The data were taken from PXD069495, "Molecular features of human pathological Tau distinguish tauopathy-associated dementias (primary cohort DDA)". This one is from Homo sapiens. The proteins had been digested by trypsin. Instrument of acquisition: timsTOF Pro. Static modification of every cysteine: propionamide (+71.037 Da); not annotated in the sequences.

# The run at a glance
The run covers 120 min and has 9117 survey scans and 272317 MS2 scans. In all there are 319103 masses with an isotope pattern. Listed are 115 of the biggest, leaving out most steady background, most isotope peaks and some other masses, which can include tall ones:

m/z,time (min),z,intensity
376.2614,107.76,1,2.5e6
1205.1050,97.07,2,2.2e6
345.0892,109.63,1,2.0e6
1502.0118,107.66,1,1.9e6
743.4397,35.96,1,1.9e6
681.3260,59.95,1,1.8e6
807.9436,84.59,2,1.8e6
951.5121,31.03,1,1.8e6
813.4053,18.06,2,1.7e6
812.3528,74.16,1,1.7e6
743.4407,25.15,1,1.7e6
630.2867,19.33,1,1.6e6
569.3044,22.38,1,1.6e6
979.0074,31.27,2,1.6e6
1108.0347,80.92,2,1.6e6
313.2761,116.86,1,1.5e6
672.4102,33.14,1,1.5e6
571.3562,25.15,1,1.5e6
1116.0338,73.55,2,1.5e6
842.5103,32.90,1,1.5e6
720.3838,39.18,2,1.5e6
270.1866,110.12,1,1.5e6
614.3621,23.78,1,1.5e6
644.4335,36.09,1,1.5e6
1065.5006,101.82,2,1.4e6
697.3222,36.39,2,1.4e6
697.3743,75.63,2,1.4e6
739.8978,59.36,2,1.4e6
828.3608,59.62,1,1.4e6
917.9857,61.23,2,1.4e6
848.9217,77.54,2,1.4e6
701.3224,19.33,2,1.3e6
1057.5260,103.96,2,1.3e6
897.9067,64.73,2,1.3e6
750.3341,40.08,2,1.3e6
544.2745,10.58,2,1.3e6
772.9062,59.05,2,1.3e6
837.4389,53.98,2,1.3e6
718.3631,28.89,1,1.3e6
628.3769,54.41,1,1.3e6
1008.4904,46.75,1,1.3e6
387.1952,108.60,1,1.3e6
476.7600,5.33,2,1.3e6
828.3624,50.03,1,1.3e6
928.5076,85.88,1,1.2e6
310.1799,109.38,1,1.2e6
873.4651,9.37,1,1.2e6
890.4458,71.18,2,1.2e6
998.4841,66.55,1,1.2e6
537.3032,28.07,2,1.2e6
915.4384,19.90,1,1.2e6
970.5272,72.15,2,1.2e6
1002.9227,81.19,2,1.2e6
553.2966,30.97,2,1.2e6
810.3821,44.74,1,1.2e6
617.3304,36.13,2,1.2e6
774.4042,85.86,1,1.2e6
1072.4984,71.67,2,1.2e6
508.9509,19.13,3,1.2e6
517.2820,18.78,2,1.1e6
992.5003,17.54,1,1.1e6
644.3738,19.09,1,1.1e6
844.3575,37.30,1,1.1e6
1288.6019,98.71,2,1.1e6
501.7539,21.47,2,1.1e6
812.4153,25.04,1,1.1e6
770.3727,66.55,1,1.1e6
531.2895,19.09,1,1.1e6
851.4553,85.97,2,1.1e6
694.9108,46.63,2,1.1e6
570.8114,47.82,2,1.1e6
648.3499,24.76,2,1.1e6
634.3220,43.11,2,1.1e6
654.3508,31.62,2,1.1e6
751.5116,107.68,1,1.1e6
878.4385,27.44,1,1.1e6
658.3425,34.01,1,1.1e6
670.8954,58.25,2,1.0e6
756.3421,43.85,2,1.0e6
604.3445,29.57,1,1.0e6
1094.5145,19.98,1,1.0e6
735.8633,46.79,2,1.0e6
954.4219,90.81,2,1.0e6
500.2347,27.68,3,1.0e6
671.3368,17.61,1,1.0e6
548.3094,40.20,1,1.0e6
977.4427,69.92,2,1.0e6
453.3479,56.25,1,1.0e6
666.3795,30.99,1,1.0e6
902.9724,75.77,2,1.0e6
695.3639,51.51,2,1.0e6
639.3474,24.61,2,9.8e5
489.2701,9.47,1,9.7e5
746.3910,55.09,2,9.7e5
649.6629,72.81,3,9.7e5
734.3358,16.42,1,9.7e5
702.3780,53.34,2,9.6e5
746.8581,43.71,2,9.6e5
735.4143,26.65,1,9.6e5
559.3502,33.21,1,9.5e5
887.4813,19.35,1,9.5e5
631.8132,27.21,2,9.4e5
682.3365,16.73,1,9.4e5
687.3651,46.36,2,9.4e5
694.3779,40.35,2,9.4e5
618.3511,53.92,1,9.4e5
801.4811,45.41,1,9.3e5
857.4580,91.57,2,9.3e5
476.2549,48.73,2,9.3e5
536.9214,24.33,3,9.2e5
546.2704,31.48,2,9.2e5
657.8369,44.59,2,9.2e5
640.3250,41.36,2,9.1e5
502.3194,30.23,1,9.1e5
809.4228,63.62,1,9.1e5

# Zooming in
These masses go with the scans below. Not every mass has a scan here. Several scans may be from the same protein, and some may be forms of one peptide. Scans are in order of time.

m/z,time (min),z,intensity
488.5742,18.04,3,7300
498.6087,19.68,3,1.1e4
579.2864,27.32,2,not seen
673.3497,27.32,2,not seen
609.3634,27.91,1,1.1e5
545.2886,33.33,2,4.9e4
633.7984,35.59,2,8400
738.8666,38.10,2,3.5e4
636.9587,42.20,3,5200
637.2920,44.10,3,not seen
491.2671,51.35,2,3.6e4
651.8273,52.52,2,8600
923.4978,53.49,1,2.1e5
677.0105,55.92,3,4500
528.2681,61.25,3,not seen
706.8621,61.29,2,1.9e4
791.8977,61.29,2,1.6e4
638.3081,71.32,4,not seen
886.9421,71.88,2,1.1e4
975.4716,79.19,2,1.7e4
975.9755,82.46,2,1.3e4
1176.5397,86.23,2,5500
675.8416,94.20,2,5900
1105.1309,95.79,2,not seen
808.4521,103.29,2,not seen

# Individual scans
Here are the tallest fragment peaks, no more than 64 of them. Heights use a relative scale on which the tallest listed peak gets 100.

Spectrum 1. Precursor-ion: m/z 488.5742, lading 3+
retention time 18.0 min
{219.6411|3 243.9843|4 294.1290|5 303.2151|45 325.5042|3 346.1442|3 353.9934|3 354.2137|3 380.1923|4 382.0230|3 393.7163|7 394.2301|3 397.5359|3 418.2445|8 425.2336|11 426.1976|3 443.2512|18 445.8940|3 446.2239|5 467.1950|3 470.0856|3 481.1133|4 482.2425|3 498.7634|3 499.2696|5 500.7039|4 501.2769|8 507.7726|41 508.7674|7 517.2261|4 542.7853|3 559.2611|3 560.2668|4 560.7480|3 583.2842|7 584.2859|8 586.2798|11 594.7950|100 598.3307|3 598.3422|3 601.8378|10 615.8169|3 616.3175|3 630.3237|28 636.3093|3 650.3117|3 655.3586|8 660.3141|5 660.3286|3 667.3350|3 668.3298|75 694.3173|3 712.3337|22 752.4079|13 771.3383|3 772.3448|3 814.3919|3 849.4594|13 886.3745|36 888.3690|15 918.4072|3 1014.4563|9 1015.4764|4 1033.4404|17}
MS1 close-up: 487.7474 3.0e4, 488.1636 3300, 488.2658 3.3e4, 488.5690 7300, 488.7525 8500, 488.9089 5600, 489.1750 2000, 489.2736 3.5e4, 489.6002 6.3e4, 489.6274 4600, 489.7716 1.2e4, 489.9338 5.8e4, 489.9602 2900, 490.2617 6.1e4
Call: GAFCEVRPDDKR (prob. 99%)
Peak identities: 303.2151: y2 +KR | 418.2445: y3 +D | 630.3237: y5 +PD | 393.7163: y6++ +R | 443.2512: y7++ +V | 507.7726: y8++ +E | 594.7950: y9++ +C | 668.3298: y10++ +F | 498.7634: y8-H2O++ | 586.2798: y9-NH3++

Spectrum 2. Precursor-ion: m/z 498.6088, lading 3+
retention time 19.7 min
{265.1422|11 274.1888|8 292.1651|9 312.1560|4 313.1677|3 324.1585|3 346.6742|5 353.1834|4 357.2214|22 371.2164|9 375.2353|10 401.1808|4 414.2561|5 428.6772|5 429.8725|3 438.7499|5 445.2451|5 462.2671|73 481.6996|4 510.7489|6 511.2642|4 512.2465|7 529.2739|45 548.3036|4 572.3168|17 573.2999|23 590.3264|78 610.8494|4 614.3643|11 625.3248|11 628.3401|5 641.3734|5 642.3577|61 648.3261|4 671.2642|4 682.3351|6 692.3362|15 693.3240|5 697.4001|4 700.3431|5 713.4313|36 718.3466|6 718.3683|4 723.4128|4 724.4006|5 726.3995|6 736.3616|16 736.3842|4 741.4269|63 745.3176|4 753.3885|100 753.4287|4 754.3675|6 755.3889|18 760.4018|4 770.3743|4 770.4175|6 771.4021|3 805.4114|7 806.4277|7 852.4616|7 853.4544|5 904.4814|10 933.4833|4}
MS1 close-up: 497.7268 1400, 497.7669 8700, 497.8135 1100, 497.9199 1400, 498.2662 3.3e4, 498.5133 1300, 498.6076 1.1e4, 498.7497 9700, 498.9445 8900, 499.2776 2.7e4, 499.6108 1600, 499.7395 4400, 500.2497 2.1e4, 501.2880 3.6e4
Call: KREDLVYQSTVR (prob. 99%)
Peak identities: 274.1888: y2 +VR | 375.2353: y3 +T | 462.2671: y4 +S | 590.3264: y5 +Q | 753.3885: y6 +Y | 852.4616: y7 +V | 529.2739: b4 | 265.1422: b4++ | 642.3577: b5 +L | 741.4269: b6 +V | 371.2164: b6++ | 904.4814: b7 +Y | 357.2214: y3-H2O | 445.2451: y4-NH3 | 572.3168: y5-H2O | 573.2999: y5-NH3 | 736.3616: y6-NH3 | 511.2642: b4-H2O | 512.2465: b4-NH3 | 625.3248: b5-NH3 | 313.1677: b5-NH3++ | 723.4128: b6-H2O | 724.4006: b6-NH3 | 614.3643: a5 | 713.4313: a6 | 401.1808: internal-RED

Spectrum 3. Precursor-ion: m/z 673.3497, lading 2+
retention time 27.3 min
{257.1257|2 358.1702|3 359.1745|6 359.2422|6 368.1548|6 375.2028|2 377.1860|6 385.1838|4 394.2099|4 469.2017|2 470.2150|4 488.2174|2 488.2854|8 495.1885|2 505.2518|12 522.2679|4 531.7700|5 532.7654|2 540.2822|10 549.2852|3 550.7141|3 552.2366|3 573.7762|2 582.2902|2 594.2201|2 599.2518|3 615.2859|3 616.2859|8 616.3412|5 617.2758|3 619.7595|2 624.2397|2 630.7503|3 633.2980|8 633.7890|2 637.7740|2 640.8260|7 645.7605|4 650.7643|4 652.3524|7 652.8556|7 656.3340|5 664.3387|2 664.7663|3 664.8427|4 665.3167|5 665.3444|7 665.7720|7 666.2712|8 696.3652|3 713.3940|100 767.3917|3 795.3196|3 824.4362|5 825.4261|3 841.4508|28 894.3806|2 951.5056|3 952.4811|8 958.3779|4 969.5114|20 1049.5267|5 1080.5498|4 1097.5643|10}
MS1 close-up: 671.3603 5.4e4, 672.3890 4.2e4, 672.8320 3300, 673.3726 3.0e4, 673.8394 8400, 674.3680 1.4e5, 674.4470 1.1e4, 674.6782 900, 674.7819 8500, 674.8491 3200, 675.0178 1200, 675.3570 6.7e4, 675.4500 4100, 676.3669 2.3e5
Call: FTQQQPQELAR (prob. 99%)
Peak identities: 359.2422: y3 +LAR | 488.2854: y4 +E | 616.3412: y5 +Q | 713.3940: y6 +P | 841.4508: y7 +Q | 969.5114: y8 +Q | 1097.5643: y9 +Q | 549.2852: y9++ | 377.1860: b3 +FTQ | 633.2980: b5 +QQ | 696.3652: y6-NH3 | 824.4362: y7-NH3 | 951.5056: y8-H2O | 952.4811: y8-NH3 | 1080.5498: y9-NH3 | 540.2822: y9-H2O++ | 359.1745: b3-H2O | 488.2174: b4-NH3 | 615.2859: b5-H2O | 664.3387: precursor-H2O++ | 664.8427: precursor-NH3++ | 257.1257: internal-QQ | 358.1702: internal-TQQ | 385.1838: internal-QQQ | 665.3444: precursor-NH3++ M+1

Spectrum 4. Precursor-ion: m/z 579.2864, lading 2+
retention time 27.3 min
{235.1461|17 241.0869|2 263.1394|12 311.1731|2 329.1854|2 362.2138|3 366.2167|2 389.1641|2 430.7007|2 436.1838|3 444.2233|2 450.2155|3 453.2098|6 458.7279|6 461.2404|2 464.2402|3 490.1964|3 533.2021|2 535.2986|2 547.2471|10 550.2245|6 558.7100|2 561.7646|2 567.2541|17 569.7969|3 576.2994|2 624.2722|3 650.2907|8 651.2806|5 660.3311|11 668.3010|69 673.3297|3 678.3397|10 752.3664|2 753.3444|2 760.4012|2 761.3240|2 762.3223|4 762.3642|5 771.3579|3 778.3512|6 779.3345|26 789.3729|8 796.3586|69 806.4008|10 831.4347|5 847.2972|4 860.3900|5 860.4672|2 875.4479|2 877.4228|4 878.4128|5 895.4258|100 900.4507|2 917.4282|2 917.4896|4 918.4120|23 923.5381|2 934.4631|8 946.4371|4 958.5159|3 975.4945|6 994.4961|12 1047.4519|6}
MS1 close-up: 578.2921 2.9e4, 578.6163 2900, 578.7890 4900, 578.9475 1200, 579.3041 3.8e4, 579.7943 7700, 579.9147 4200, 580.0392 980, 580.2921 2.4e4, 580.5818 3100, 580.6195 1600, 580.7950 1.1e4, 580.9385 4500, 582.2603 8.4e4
Call: YVVQTNYDR (prob. 99%)
Peak identities: 453.2098: y3 +YDR | 567.2541: y4 +N | 668.3010: y5 +T | 796.3586: y6 +Q | 895.4258: y7 +V | 994.4961: y8 +V | 263.1394: b2 +YV | 436.1838: y3-NH3 | 550.2245: y4-NH3 | 650.2907: y5-H2O | 651.2806: y5-NH3 | 778.3512: y6-H2O | 779.3345: y6-NH3 | 877.4228: y7-H2O | 235.1461: a2 | 311.1731: internal-VQT-H2O | 329.1854: internal-VQT

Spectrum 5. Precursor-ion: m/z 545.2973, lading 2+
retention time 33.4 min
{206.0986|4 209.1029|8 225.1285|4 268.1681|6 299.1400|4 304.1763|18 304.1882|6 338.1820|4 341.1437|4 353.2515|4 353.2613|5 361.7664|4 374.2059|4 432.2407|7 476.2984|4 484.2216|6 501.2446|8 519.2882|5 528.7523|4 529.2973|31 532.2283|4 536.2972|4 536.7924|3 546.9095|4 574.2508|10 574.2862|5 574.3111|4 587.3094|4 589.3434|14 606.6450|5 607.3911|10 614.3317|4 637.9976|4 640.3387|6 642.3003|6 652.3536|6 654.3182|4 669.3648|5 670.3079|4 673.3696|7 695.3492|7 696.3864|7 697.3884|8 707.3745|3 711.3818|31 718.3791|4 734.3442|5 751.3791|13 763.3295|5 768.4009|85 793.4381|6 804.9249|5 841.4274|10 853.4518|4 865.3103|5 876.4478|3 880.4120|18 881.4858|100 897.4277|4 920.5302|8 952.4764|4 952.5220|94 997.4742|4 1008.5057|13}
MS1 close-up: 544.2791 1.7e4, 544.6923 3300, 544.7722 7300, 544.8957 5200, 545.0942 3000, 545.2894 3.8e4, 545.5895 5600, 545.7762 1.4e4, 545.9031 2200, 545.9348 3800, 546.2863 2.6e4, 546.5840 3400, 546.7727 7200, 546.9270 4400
Call: HALGPIYYR (prob. 99%)
Peak identities: 338.1820: y2 +YR | 501.2446: y3 +Y | 614.3317: y4 +I | 711.3818: y5 +P | 768.4009: y6 +G | 881.4858: y7 +L | 952.5220: y8 +A | 209.1029: b2 +HA | 589.3434: b6 | 484.2216: y3-NH3 | 751.3791: y6-NH3 | 304.1763: b3-H2O | 374.2059: internal-PIY

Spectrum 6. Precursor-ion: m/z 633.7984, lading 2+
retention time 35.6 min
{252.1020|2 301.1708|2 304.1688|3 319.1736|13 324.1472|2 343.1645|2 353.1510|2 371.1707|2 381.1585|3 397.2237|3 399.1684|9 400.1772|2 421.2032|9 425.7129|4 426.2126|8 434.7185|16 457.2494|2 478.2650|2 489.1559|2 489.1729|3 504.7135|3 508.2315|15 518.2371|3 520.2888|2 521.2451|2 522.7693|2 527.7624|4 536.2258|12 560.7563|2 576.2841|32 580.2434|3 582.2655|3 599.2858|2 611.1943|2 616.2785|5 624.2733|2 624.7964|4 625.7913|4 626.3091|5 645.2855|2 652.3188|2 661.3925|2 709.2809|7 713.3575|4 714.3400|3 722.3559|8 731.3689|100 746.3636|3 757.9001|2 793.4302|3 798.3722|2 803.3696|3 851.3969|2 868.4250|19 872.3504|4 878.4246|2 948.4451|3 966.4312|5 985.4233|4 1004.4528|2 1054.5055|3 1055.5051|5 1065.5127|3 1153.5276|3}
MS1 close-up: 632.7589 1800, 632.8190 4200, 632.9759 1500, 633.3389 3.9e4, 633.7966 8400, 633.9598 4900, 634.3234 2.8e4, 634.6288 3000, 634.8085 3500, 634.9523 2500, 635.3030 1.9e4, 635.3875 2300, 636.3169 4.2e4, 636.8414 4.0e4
Call: DPWHPLSDGSR (prob. 99%)
Peak identities: 319.1736: y3 +GSR | 731.3689: y7 | 868.4250: y8 +H | 434.7185: y8++ | 1054.5055: y9 +W | 527.7624: y9++ | 576.2841: y10++ +P | 399.1684: b3 +DPW | 536.2258: b4 +H | 746.3636: b6 +PL | 713.3575: y7-H2O | 714.3400: y7-NH3 | 851.3969: y8-NH3 | 425.7129: y8-H2O++ | 381.1585: b3-H2O | 371.1707: a3 | 508.2315: a4 | 624.7964: precursor-H2O++ | 324.1472: internal-WH

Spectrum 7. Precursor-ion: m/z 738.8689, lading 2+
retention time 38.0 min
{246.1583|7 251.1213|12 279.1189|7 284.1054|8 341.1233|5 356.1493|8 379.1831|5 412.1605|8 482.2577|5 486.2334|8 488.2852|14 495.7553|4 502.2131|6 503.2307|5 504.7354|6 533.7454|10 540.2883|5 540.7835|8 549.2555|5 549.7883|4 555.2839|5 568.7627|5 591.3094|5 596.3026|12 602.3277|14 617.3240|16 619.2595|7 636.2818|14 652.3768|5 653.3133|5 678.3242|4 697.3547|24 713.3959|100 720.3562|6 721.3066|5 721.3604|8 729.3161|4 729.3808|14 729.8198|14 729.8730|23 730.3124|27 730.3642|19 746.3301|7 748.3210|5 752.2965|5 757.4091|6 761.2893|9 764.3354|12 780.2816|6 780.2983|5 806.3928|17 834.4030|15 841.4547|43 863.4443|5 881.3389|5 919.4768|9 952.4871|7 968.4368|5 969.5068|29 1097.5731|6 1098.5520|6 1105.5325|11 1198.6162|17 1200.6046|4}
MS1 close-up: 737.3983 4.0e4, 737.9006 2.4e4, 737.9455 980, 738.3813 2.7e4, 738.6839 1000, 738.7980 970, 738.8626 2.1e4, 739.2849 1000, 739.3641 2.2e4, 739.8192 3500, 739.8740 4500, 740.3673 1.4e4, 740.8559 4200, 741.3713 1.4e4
Compared with scan 3, this peptide measures about 131.04 Da heavier. The peaks in common include scan 3's y4, y6, y7, y8 and y9. Shifted by that mass: scan 3's b5 to 764.3354 (b6 here).
Call: MFTQQQPQELAR (prob. 99%)
Peak identities: 246.1583: y2 +AR | 488.2852: y4 +EL | 713.3959: y6 +PQ | 841.4547: y7 +Q | 969.5068: y8 +Q | 1097.5731: y9 +Q | 1198.6162: y10 +T | 279.1189: b2 +MF | 636.2818: b5 +TQQ | 764.3354: b6 +Q | 952.4871: y8-NH3 | 540.2883: y9-H2O++ | 540.7835: y9-NH3++ | 591.3094: y10-NH3++ | 619.2595: b5-NH3 | 746.3301: b6-H2O | 251.1213: a2 | 729.8730: precursor-H2O++ | 730.3642: precursor-NH3++ | 486.2334: internal-TQQQ

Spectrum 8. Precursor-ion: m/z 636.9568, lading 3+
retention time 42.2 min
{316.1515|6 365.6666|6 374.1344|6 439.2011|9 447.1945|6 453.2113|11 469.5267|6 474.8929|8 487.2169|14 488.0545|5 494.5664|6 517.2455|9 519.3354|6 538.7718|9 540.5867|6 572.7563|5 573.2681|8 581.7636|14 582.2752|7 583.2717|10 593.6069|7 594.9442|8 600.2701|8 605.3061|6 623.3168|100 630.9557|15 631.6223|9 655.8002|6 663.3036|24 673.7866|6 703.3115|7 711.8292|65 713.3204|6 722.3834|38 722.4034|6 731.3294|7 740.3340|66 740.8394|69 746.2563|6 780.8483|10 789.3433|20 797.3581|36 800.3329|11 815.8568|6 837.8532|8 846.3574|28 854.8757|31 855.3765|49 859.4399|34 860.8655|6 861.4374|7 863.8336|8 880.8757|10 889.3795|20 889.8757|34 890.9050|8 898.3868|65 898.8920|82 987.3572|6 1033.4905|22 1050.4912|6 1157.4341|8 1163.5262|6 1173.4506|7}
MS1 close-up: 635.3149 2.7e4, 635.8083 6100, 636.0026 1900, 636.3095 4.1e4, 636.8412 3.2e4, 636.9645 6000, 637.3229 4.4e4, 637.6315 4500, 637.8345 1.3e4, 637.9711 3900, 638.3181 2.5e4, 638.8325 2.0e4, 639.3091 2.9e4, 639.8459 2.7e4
Call: ISDNGPYECHVGIYDR (prob. 99%)
Peak identities: 453.2113: y3 +YDR | 623.3168: y5 +GI | 722.3834: y6 +V | 859.4399: y7 +H | 1033.4905: y8 +C | 517.2455: y8++ | 581.7636: y9++ +E | 663.3036: y10++ +Y | 711.8292: y11++ +P | 740.3340: y12++ +G | 797.3581: y13++ +N | 854.8757: y14++ +D | 898.3868: y15++ +S | 316.1515: b3 +ISD | 487.2169: b5 +NG | 605.3061: y5-H2O | 572.7563: y9-H2O++ | 703.3115: y11-NH3++ | 731.3294: y12-H2O++ | 846.3574: y14-NH3++ | 889.3795: y15-H2O++ | 889.8757: y15-NH3++ | 630.9557: precursor-H2O+++ | 374.1344: internal-SDNG | 740.8394: y12++ M+1 | 855.3765: y14++ M+1 | 898.8920: y15++ M+1

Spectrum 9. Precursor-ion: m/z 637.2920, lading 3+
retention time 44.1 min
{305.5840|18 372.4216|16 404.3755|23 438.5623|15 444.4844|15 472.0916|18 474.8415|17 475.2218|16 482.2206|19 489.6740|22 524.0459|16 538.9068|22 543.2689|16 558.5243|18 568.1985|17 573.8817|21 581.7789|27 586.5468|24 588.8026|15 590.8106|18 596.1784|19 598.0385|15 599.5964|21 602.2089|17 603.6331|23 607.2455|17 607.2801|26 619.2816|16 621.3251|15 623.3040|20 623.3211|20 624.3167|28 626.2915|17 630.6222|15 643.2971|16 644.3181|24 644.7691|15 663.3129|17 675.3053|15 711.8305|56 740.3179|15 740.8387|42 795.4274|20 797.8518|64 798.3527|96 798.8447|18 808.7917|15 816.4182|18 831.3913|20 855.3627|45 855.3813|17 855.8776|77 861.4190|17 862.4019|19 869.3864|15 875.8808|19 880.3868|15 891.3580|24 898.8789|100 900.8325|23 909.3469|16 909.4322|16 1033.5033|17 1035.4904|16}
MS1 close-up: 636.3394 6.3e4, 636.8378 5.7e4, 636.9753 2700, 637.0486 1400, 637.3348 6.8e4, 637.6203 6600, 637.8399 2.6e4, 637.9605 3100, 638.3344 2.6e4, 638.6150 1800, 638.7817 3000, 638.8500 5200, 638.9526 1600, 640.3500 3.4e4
Compared with scan 8, this peptide measures about 1.01 Da heavier. Shared peaks include that scan's y5, y8, y10++ and y11++. Shifted by that mass, divided by the ion's charge: that scan's y13++ to 797.8518, y14++ to 855.3627, y15++ to 898.8789.
Call: ISDN[Deamidated]GPYECHVGIYDR (prob. 70%) or something unlisted (prob. 30%)
Peak identities: 623.3211: y5 | 1033.5033: y8 +CHV | 581.7789: y9++ +E | 663.3129: y10++ +Y | 711.8305: y11++ +P | 797.8518: y13++ +N[Deamidated]G | 855.3627: y14++ +D | 898.8789: y15++ +S | 599.5964: y15+++ | 798.3527: y13++ M+1

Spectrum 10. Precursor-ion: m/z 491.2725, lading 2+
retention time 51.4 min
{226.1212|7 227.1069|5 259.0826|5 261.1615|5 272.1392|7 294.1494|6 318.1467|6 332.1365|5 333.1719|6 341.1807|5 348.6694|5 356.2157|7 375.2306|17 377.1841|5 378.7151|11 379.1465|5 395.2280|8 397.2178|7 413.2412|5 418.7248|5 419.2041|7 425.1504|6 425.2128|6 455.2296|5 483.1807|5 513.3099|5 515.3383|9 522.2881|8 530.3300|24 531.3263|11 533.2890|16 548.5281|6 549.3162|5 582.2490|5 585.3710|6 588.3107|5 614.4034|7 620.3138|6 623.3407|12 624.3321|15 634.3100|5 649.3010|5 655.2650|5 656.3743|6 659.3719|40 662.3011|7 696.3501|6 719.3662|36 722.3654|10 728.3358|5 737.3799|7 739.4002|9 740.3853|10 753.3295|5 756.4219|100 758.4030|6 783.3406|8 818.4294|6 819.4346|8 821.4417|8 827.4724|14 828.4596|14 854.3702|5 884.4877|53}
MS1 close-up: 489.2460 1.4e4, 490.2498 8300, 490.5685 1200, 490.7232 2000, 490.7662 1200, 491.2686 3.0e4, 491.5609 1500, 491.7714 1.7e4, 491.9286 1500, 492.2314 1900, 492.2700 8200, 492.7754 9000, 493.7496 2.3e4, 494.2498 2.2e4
Call: PGAPELLER (prob. 99%)
Peak identities: 530.3300: y4 | 659.3719: y5 +E | 756.4219: y6 +P | 378.7151: y6++ | 827.4724: y7 +A | 884.4877: y8 +G | 226.1212: b3 +PGA | 513.3099: y4-NH3 | 739.4002: y6-NH3 | 356.2157: internal-ELL

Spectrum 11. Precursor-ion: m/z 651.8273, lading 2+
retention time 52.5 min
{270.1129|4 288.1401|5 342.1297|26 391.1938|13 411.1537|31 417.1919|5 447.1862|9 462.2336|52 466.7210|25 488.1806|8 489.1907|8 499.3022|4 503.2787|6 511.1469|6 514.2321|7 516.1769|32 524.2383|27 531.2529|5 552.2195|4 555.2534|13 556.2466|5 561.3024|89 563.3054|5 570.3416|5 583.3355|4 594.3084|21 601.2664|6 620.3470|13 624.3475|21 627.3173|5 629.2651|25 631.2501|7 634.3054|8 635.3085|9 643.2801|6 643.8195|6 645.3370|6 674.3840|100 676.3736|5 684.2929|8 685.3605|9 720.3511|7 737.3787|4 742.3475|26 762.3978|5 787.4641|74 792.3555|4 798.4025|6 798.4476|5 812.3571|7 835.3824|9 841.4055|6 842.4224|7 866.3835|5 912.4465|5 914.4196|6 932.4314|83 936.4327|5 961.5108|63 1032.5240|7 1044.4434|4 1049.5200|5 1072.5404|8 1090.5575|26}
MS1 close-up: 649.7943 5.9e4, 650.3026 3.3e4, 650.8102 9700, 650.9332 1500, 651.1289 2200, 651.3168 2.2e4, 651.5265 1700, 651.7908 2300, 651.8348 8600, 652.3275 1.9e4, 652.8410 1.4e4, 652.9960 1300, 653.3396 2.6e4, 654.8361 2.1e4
Call: DPECLLVATDR (prob. 99%)
Peak identities: 391.1938: y3 +TDR | 462.2336: y4 +A | 561.3024: y5 +V | 674.3840: y6 +L | 787.4641: y7 +L | 961.5108: y8 +C | 1090.5575: y9 +E | 594.3084: y10++ +P | 342.1297: b3 +DPE | 516.1769: b4 +C | 629.2651: b5 +L | 742.3475: b6 +L | 841.4055: b7 +V | 912.4465: b8 +A | 1072.5404: y9-H2O | 488.1806: a4 | 601.2664: a5 | 288.1401: internal-CL | 514.2321: internal-PECL | 627.3173: internal-PECLL

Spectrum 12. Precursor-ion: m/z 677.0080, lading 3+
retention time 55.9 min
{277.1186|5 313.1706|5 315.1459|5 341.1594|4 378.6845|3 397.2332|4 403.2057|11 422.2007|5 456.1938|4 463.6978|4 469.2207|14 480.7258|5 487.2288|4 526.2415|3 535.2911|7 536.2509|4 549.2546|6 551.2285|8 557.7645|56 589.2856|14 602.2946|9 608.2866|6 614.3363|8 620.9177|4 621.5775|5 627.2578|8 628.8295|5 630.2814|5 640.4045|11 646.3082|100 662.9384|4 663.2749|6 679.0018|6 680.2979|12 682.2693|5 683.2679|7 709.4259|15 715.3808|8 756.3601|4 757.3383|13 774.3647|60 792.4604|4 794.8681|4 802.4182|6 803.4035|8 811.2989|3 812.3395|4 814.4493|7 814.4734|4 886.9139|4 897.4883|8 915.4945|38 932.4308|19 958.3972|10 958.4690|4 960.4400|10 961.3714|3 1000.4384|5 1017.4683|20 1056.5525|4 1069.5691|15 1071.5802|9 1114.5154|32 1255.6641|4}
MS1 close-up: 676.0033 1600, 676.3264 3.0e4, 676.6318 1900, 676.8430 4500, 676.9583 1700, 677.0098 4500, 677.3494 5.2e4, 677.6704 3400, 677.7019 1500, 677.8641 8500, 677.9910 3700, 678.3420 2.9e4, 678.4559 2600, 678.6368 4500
Call: ISIKPTCTPGWQGWNNR (prob. 99%)
Peak identities: 403.2057: y3 +NNR | 589.2856: y4 +W | 646.3082: y5 +G | 774.3647: y6 +Q | 960.4400: y7 +W | 480.7258: y7++ | 1017.4683: y8 +G | 1114.5154: y9 +P | 557.7645: y9++ | 608.2866: y10++ +T | 958.4690: y16++ | 640.4045: b6 | 814.4493: b7 +C | 915.4945: b8 +T | 1069.5691: b10 +PG | 535.2911: b10++ | 1255.6641: b11 +W | 315.1459: y5-NH3++ | 757.3383: y6-NH3 | 1000.4384: y8-NH3 | 549.2546: y9-NH3++ | 897.4883: b8-H2O | 341.1594: internal-PGW | 469.2207: internal-PGWQ | 526.2415: internal-PGWQG

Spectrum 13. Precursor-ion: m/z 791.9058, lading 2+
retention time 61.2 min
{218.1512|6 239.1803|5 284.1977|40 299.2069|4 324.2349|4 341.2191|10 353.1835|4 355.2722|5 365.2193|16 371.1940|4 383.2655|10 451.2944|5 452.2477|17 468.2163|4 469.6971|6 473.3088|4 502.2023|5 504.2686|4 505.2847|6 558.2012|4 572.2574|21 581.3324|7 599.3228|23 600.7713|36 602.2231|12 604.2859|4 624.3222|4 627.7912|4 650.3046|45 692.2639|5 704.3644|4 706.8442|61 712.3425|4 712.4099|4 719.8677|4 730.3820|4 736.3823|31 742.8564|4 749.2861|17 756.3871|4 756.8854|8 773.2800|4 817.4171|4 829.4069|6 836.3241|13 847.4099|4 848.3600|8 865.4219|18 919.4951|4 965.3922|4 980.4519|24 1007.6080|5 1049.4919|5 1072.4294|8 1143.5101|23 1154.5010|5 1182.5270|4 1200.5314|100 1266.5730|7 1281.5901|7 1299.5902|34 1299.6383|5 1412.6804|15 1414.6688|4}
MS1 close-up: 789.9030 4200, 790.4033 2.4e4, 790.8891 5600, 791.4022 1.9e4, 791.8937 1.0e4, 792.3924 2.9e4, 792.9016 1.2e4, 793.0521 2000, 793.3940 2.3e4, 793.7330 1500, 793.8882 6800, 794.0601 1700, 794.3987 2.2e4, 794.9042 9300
Call: AVLVGYDEHFSFAK (prob. 99%)
Peak identities: 218.1512: y2 +AK | 365.2193: y3 +F | 452.2477: y4 +S | 599.3228: y5 +F | 736.3823: y6 +H | 865.4219: y7 +E | 980.4519: y8 +D | 1143.5101: y9 +Y | 572.2574: y9++ | 1200.5314: y10 +G | 600.7713: y10++ | 1299.5902: y11 +V | 650.3046: y11++ | 1412.6804: y12 +L | 706.8442: y12++ | 756.3871: y13++ +V | 284.1977: b3 +AVL | 383.2655: b4 +V | 847.4099: b8 | 1182.5270: y10-H2O | 1281.5901: y11-H2O | 829.4069: b8-H2O | 355.2722: a4

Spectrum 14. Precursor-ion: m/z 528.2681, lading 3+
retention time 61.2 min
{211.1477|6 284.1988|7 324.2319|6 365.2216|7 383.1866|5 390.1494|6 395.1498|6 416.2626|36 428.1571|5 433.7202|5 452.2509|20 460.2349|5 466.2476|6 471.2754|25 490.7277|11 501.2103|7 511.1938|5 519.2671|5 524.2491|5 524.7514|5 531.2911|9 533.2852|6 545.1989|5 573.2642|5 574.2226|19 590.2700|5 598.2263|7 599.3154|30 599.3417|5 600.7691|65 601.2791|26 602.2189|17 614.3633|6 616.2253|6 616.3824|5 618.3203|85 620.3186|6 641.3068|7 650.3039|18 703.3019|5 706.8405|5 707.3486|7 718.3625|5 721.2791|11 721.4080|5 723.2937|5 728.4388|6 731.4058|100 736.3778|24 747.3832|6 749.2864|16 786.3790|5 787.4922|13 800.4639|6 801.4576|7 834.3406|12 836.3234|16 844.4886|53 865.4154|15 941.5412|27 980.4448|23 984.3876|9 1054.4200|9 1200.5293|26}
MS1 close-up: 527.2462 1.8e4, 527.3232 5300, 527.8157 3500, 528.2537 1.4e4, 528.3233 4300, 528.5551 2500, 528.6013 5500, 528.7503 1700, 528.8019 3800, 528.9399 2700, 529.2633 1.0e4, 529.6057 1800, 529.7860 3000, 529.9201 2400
The same neutral mass as scan 13, at another charge and at about the same time. Recurring here: scan 13's y5, y6, y7, y8, y10, y10++, y11++ and y12++.
Call: AVLVGYDEHFSFAK (prob. 99%)
Peak identities: 365.2216: y3 +FAK | 452.2509: y4 +S | 599.3154: y5 +F | 736.3778: y6 +H | 865.4154: y7 +E | 980.4448: y8 +D | 490.7277: y8++ | 1200.5293: y10 +GY | 600.7691: y10++ | 650.3039: y11++ +V | 706.8405: y12++ +L | 284.1988: b3 +AVL | 718.3625: y6-H2O | 641.3068: y11-H2O++ | 747.3832: y13-H2O++ | 501.2103: internal-EHFS | 545.1989: internal-YDEH | 707.3486: y12++ M+1

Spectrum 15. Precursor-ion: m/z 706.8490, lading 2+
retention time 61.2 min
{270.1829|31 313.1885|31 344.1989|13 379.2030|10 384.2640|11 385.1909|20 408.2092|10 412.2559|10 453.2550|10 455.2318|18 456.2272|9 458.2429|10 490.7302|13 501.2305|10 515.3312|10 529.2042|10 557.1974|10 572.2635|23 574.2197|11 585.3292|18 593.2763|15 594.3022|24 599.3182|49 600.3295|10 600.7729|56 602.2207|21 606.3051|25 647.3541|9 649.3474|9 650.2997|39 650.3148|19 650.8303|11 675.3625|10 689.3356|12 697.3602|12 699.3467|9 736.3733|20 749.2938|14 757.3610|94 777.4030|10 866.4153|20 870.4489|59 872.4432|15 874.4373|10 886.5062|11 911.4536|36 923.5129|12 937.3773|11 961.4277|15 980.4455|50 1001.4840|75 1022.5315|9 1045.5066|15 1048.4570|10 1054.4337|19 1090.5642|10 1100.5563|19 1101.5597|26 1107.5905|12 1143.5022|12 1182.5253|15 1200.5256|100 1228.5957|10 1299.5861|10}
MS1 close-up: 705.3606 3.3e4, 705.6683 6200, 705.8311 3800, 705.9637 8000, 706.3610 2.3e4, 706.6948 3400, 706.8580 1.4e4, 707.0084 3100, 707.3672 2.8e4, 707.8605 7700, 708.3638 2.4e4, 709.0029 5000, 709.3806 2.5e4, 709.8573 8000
Compared with scan 14, the neutral mass is about 170.10 Da lighter. The peaks in common include scan 14's y5, y6, y8, y8++, y10, y10++ and y11++.
Call: LVGYDEHFSFAK (prob. 99%)
Peak identities: 599.3182: y5 | 736.3733: y6 +H | 980.4455: y8 +DE | 490.7302: y8++ | 1143.5022: y9 +Y | 572.2635: y9++ | 1200.5256: y10 +G | 600.7729: y10++ | 1299.5861: y11 +V | 650.2997: y11++ | 270.1829: b3 +LVG | 961.4277: b8 | 1048.4570: b9 +S | 1182.5253: y10-H2O | 529.2042: internal-DEHF

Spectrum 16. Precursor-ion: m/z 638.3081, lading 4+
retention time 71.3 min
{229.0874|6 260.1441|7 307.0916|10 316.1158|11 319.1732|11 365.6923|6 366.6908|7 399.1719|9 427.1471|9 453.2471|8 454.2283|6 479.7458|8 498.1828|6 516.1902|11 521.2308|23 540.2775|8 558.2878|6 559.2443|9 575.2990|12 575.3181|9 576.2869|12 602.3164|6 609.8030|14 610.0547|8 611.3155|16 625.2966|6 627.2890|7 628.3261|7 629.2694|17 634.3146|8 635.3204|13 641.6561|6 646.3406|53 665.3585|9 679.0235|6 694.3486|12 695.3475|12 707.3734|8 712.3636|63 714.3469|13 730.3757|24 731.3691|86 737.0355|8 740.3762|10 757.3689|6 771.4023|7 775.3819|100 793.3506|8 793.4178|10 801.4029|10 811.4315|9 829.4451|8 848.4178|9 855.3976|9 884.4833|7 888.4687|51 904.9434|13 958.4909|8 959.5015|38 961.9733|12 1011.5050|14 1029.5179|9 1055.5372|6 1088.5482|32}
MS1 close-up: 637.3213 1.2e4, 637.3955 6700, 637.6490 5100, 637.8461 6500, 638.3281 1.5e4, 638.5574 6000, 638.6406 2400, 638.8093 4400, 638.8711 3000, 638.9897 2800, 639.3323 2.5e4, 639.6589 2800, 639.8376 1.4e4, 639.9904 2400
Against scan 6, the neutral mass is about 1283.62 Da heavier. Shared peaks include scan 6's y3, y7 and y10++.
Call: DPECLLVATDRDPWHPLSDGSR (prob. 90%)
Peak identities: 319.1732: y3 +GSR | 521.2308: y5 +SD | 634.3146: y6 +L | 731.3691: y7 +P | 576.2869: y10++ +PWH | 855.3976: y15++ | 904.9434: y16++ +V | 679.0235: y18+++ +LL | 737.0355: y19+++ +C | 629.2694: b5 | 714.3469: y7-NH3

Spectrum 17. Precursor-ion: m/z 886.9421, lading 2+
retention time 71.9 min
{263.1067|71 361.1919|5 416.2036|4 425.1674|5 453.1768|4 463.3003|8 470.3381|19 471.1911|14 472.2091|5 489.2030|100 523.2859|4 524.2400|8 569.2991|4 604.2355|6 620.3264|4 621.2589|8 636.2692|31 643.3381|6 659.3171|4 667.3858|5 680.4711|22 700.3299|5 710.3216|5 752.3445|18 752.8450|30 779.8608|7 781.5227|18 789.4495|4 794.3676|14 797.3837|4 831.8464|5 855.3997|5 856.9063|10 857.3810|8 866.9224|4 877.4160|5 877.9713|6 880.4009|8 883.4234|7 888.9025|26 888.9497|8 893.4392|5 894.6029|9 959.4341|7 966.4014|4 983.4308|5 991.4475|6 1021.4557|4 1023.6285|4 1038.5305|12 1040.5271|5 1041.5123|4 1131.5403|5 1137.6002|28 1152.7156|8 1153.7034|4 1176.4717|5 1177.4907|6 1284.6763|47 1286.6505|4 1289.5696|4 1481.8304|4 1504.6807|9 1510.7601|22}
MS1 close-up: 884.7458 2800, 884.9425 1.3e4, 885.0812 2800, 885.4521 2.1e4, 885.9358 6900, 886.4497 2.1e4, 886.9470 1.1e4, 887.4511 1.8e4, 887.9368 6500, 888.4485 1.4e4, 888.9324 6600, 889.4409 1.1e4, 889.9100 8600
Call: ILVHGFQNEVFPEPM[Oxidation] (prob. 75%) or ILVHGFQNEVFPEP[Oxidation]M (prob. 10%) or something unlisted (prob. 15%)
Peak identities (best match): 263.1067: y2 +PM[Oxidation] | 489.2030: y4 +PE | 636.2692: y5 +F | 463.3003: b4 | 667.3858: b6 +GF | 1038.5305: b9 +QNE | 1137.6002: b10 +V | 569.2991: b10++ | 1284.6763: b11 +F | 1510.7601: b13 +PE | 471.1911: y4-H2O

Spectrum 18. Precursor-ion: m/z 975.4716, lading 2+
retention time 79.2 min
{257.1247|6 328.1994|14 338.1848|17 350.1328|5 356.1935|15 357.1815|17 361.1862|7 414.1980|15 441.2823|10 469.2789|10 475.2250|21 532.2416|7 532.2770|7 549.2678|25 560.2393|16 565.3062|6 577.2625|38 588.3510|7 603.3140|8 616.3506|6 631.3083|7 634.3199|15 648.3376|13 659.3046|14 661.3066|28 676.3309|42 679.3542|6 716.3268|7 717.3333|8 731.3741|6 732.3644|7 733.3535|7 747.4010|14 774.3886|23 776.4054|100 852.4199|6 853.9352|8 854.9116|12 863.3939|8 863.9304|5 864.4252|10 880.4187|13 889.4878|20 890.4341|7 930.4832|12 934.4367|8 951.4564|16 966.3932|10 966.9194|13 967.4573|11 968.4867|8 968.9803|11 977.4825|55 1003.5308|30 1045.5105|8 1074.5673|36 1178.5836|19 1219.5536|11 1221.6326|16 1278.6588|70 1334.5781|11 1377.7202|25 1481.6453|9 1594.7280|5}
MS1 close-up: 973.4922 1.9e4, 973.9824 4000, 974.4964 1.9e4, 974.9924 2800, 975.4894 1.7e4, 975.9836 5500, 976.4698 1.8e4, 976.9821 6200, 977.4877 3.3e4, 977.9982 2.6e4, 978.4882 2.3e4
Call: AQGVLFDCDGVLWNGER (prob. 99%)
Peak identities: 361.1862: y3 +GER | 475.2250: y4 +N | 661.3066: y5 +W | 774.3886: y6 +L | 930.4832: y8 +GV | 1045.5105: y9 +D | 1219.5536: y10 +C | 1334.5781: y11 +D | 1481.6453: y12 +F | 1594.7280: y13 +L | 257.1247: b3 +AQG | 356.1935: b4 +V | 469.2789: b5 +L | 616.3506: b6 +F | 731.3741: b7 +D | 338.1848: b4-H2O | 328.1994: a4 | 441.2823: a5 | 588.3510: a6

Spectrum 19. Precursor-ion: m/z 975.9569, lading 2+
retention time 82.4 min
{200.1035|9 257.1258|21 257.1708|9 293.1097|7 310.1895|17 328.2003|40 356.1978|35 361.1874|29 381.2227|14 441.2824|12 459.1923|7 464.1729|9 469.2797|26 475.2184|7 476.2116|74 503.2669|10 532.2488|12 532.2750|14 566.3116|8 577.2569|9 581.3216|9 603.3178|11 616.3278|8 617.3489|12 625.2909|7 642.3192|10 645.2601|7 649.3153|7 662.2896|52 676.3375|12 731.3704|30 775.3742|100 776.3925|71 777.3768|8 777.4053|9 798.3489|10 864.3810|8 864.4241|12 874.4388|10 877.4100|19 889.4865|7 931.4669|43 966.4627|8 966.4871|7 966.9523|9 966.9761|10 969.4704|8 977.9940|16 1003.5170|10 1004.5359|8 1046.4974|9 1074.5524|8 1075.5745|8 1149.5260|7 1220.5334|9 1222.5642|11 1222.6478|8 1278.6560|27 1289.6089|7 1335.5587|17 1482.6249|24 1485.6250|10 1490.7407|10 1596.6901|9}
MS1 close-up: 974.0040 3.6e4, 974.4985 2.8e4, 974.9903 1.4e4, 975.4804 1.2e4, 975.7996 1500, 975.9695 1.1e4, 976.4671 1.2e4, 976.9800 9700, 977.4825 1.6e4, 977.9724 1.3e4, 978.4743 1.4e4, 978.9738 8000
Against scan 18, the neutral mass is about 0.97 Da heavier. The peaks in common include that scan's b3, b4, b5, b7 and y3. Moved by the same mass: that scan's y5 to 662.2896, y6 to 775.3742, y8 to 931.4669, y9 to 1046.4974, y10 to 1220.5334.
Call: AQGVLFDCDGVLWN[Deamidated]GER (prob. 98%)
Peak identities: 361.1874: y3 +GER | 476.2116: y4 +N[Deamidated] | 662.2896: y5 +W | 775.3742: y6 +L | 874.4388: y7 +V | 931.4669: y8 +G | 1046.4974: y9 +D | 1220.5334: y10 +C | 1335.5587: y11 +D | 1482.6249: y12 +F | 798.3489: y13++ +L | 200.1035: b2 +AQ | 257.1258: b3 +G | 356.1978: b4 +V | 469.2797: b5 +L | 731.3704: b7 +FD | 1289.6089: b12 | 459.1923: y4-NH3 | 645.2601: y5-NH3 | 328.2003: a4 | 441.2824: a5 | 966.9523: precursor-H2O++

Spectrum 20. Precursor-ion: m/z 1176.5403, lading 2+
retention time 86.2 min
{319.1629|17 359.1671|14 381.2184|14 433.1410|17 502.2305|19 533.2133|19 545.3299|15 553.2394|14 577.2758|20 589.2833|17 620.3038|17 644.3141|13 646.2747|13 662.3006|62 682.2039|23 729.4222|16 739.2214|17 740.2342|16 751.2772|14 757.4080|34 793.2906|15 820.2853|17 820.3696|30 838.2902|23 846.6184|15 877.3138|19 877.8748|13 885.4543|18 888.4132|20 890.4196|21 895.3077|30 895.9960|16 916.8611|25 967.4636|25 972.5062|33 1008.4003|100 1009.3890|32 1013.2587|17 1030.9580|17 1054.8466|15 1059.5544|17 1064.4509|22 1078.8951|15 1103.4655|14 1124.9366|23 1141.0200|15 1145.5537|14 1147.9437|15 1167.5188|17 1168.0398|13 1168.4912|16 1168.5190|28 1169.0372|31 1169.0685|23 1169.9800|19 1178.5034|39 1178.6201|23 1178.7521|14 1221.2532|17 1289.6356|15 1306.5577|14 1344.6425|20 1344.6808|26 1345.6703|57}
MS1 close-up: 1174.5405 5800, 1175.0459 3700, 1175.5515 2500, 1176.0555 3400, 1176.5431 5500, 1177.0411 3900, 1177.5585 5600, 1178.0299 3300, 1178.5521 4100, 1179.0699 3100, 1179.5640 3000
Call: [Formyl]-EMYDDGVGLPFQSQPDLIGDK (prob. 85%) or something unlisted (prob. 15%)
Peak identities: 319.1629: y3 +GDK | 545.3299: y5 +LI | 757.4080: y7 +PD | 885.4543: y8 +Q | 972.5062: y9 +S | 1344.6808: y12 +PFQ | 682.2039: b5 | 739.2214: b6 +G | 838.2902: b7 +V | 895.3077: b8 +G | 1008.4003: b9 +L | 820.2853: b7-H2O | 877.3138: b8-H2O | 1167.5188: precursor-H2O++ | 1168.0398: precursor-NH3++

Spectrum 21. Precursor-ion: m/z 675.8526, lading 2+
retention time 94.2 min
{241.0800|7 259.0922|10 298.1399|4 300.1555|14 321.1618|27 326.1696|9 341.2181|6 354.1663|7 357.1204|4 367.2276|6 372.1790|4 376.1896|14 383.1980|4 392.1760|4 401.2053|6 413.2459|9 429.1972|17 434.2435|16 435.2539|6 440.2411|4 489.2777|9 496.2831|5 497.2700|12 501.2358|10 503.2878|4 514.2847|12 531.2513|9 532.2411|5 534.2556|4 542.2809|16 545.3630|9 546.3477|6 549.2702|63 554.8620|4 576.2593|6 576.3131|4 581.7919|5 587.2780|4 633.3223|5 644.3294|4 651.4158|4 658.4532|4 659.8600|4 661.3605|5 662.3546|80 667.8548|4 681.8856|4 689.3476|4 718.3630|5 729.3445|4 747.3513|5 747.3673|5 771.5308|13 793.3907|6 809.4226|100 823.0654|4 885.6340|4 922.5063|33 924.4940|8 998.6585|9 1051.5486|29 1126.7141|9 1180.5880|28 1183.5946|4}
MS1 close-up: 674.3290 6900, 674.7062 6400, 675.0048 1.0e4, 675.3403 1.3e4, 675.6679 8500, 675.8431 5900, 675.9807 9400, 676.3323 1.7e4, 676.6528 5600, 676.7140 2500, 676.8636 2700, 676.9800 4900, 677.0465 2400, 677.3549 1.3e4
Call: GIEELFLDLCK (prob. 99%)
Peak identities: 321.1618: y2 +CK | 434.2435: y3 +L | 549.2702: y4 +D | 662.3546: y5 +L | 809.4226: y6 +F | 922.5063: y7 +L | 1051.5486: y8 +E | 1180.5880: y9 +E | 300.1555: b3 +GIE | 429.1972: b4 +E | 542.2809: b5 +L | 689.3476: b6 +F | 532.2411: y4-NH3 | 581.7919: y9-H2O++ | 401.2053: a4 | 514.2847: a5 | 241.0800: internal-EE-H2O | 259.0922: internal-EE | 354.1663: internal-IEE-H2O | 372.1790: internal-IEE | 376.1896: internal-FLD | 503.2878: internal-ELFL

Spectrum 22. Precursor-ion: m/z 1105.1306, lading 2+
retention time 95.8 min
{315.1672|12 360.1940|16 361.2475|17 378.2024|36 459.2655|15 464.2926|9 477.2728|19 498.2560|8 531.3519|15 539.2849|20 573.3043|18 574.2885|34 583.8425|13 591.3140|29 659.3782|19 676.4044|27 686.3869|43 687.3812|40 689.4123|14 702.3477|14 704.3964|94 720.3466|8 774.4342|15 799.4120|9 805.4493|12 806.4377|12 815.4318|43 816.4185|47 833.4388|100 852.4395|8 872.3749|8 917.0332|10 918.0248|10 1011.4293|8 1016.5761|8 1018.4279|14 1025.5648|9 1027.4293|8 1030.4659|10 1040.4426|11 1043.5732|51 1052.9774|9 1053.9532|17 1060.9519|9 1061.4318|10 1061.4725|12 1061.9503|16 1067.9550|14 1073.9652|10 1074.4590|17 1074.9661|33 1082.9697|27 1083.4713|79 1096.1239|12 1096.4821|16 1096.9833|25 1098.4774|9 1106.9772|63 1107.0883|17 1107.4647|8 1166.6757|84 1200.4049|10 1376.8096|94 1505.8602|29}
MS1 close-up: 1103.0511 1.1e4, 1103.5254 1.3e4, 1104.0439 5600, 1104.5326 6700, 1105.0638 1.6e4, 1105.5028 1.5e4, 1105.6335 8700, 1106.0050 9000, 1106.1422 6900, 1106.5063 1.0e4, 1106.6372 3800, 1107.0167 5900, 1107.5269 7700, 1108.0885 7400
Call: YLTVNIEPLPPVVAGDAVTLK (prob. 90%)
Peak identities: 361.2475: y3 +TLK | 531.3519: y5 +AV | 774.4342: y8 +AGD | 1166.6757: y12 | 583.8425: y12++ | 1376.8096: y14 +PL | 1505.8602: y15 +E | 378.2024: b3 +YLT | 477.2728: b4 +V | 591.3140: b5 +N | 704.3964: b6 +I | 833.4388: b7 +E | 1043.5732: b9 +PL | 360.1940: b3-H2O | 459.2655: b4-H2O | 573.3043: b5-H2O | 574.2885: b5-NH3 | 686.3869: b6-H2O | 815.4318: b7-H2O | 816.4185: b7-NH3 | 1025.5648: b9-H2O | 676.4044: a6 | 805.4493: a7 | 1096.1239: precursor-H2O++ | 315.1672: internal-TVN | 539.2849: internal-PVVAGD

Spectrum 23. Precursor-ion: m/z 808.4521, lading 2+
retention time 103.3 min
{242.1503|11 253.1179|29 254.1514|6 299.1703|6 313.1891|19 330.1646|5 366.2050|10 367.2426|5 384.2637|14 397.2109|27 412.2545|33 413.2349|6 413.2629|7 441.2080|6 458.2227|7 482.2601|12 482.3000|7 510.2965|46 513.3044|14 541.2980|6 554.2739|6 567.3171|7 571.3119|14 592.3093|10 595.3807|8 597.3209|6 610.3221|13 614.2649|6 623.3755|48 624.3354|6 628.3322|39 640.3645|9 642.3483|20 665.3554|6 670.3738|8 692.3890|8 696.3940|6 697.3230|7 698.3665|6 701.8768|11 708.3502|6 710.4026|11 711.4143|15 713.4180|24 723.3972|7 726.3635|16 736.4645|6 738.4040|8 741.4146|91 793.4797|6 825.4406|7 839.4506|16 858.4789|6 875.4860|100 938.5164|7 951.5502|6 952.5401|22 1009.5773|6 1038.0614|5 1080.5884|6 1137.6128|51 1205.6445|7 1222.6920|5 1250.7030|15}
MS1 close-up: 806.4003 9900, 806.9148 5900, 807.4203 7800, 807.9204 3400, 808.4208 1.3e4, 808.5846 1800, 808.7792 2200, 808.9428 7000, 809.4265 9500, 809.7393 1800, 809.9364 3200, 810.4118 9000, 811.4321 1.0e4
Call: GIAAVTDIPLGEIISF (prob. 99%)
Peak identities: 253.1179: y2 +SF | 366.2050: y3 +I | 665.3554: y6 +GEI | 875.4860: y8 +PL | 242.1503: b3 +GIA | 313.1891: b4 +A | 412.2545: b5 +V | 513.3044: b6 +T | 628.3322: b7 +D | 741.4146: b8 +I | 951.5502: b10 +PL | 1137.6128: b12 +GE | 1250.7030: b13 +I | 610.3221: b7-H2O | 723.3972: b8-H2O | 384.2637: a5 | 713.4180: a8 | 330.1646: internal-TDI | 397.2109: internal-PLGE | 510.2965: internal-PLGEI | 623.3755: internal-PLGEII

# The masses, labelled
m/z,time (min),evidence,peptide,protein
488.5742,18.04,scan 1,GAFCEVRPDDKR,OGA
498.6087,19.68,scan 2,KREDLVYQSTVR,IGSF21
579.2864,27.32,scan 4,YVVQTNYDR,ASAH1
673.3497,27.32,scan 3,FTQQQPQELAR,KCTD12
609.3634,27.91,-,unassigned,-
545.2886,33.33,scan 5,HALGPIYYR,RAB21
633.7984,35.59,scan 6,DPWHPLSDGSR,PDXP
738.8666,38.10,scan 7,MFTQQQPQELAR,KCTD12
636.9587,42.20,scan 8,ISDNGPYECHVGIYDR,IGSF21
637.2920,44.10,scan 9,ISDN[Deamidated]GPYECHVGIYDR (uncertain),"IGSF21, if the peptide is right"
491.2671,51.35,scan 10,PGAPELLER,PDXP
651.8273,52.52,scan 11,DPECLLVATDR,PDXP
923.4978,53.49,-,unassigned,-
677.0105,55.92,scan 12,ISIKPTCTPGWQGWNNR,CLSTN1
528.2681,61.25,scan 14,AVLVGYDEHFSFAK,PDXP
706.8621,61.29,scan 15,LVGYDEHFSFAK,PDXP
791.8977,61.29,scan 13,AVLVGYDEHFSFAK,PDXP
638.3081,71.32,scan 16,DPECLLVATDRDPWHPLSDGSR,PDXP
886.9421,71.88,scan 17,ILVHGFQNEVFPEPM[Oxidation] (site uncertain),IGSF21
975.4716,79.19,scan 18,AQGVLFDCDGVLWNGER,PDXP
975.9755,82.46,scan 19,AQGVLFDCDGVLWN[Deamidated]GER,PDXP
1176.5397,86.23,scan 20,[Formyl]-EMYDDGVGLPFQSQPDLIGDK,OGA
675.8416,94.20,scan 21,GIEELFLDLCK,RAB21
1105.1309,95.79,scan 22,YLTVNIEPLPPVVAGDAVTLK,IGSF21
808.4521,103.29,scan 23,GIAAVTDIPLGEIISF,ASAH1

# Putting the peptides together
- Scans 1 and 20: 2 peptides of Protein O-GlcNAcase (OGA, O60502). These scans cover residues 734-754 and 875-886 of its 916 residues.
- Scans 2, 8, 17 and 22: 4 peptides of Immunoglobulin superfamily member 21 (IGSF21, Q96ID5). These scans cover residues 25-45, 91-102, 108-123 and 361-375 of its 467 residues. Scan 9 may belong here too.
- Scans 3 and 7: 2 peptides of BTB/POZ domain-containing protein KCTD12 (KCTD12, Q96CX2). These scans cover residues 63-74 of its 325 residues.
- Scans 4 and 23: 2 peptides of Acid ceramidase (ASAH1, Q13510). These scans cover residues 118-133 and 315-323 of its 395 residues.
- Scans 5 and 21: 2 peptides of Ras-related protein Rab-21 (RAB21, Q9UL25). These scans cover residues 82-90 and 168-178 of its 225 residues.
- Scans 6, 10, 11, 13, 14, 15, 16, 18 and 19: 7 peptides of Chronophin (PDXP, Q96GD0). These scans cover residues 19-35, 38-46, 145-158 and 168-189 of its 296 residues.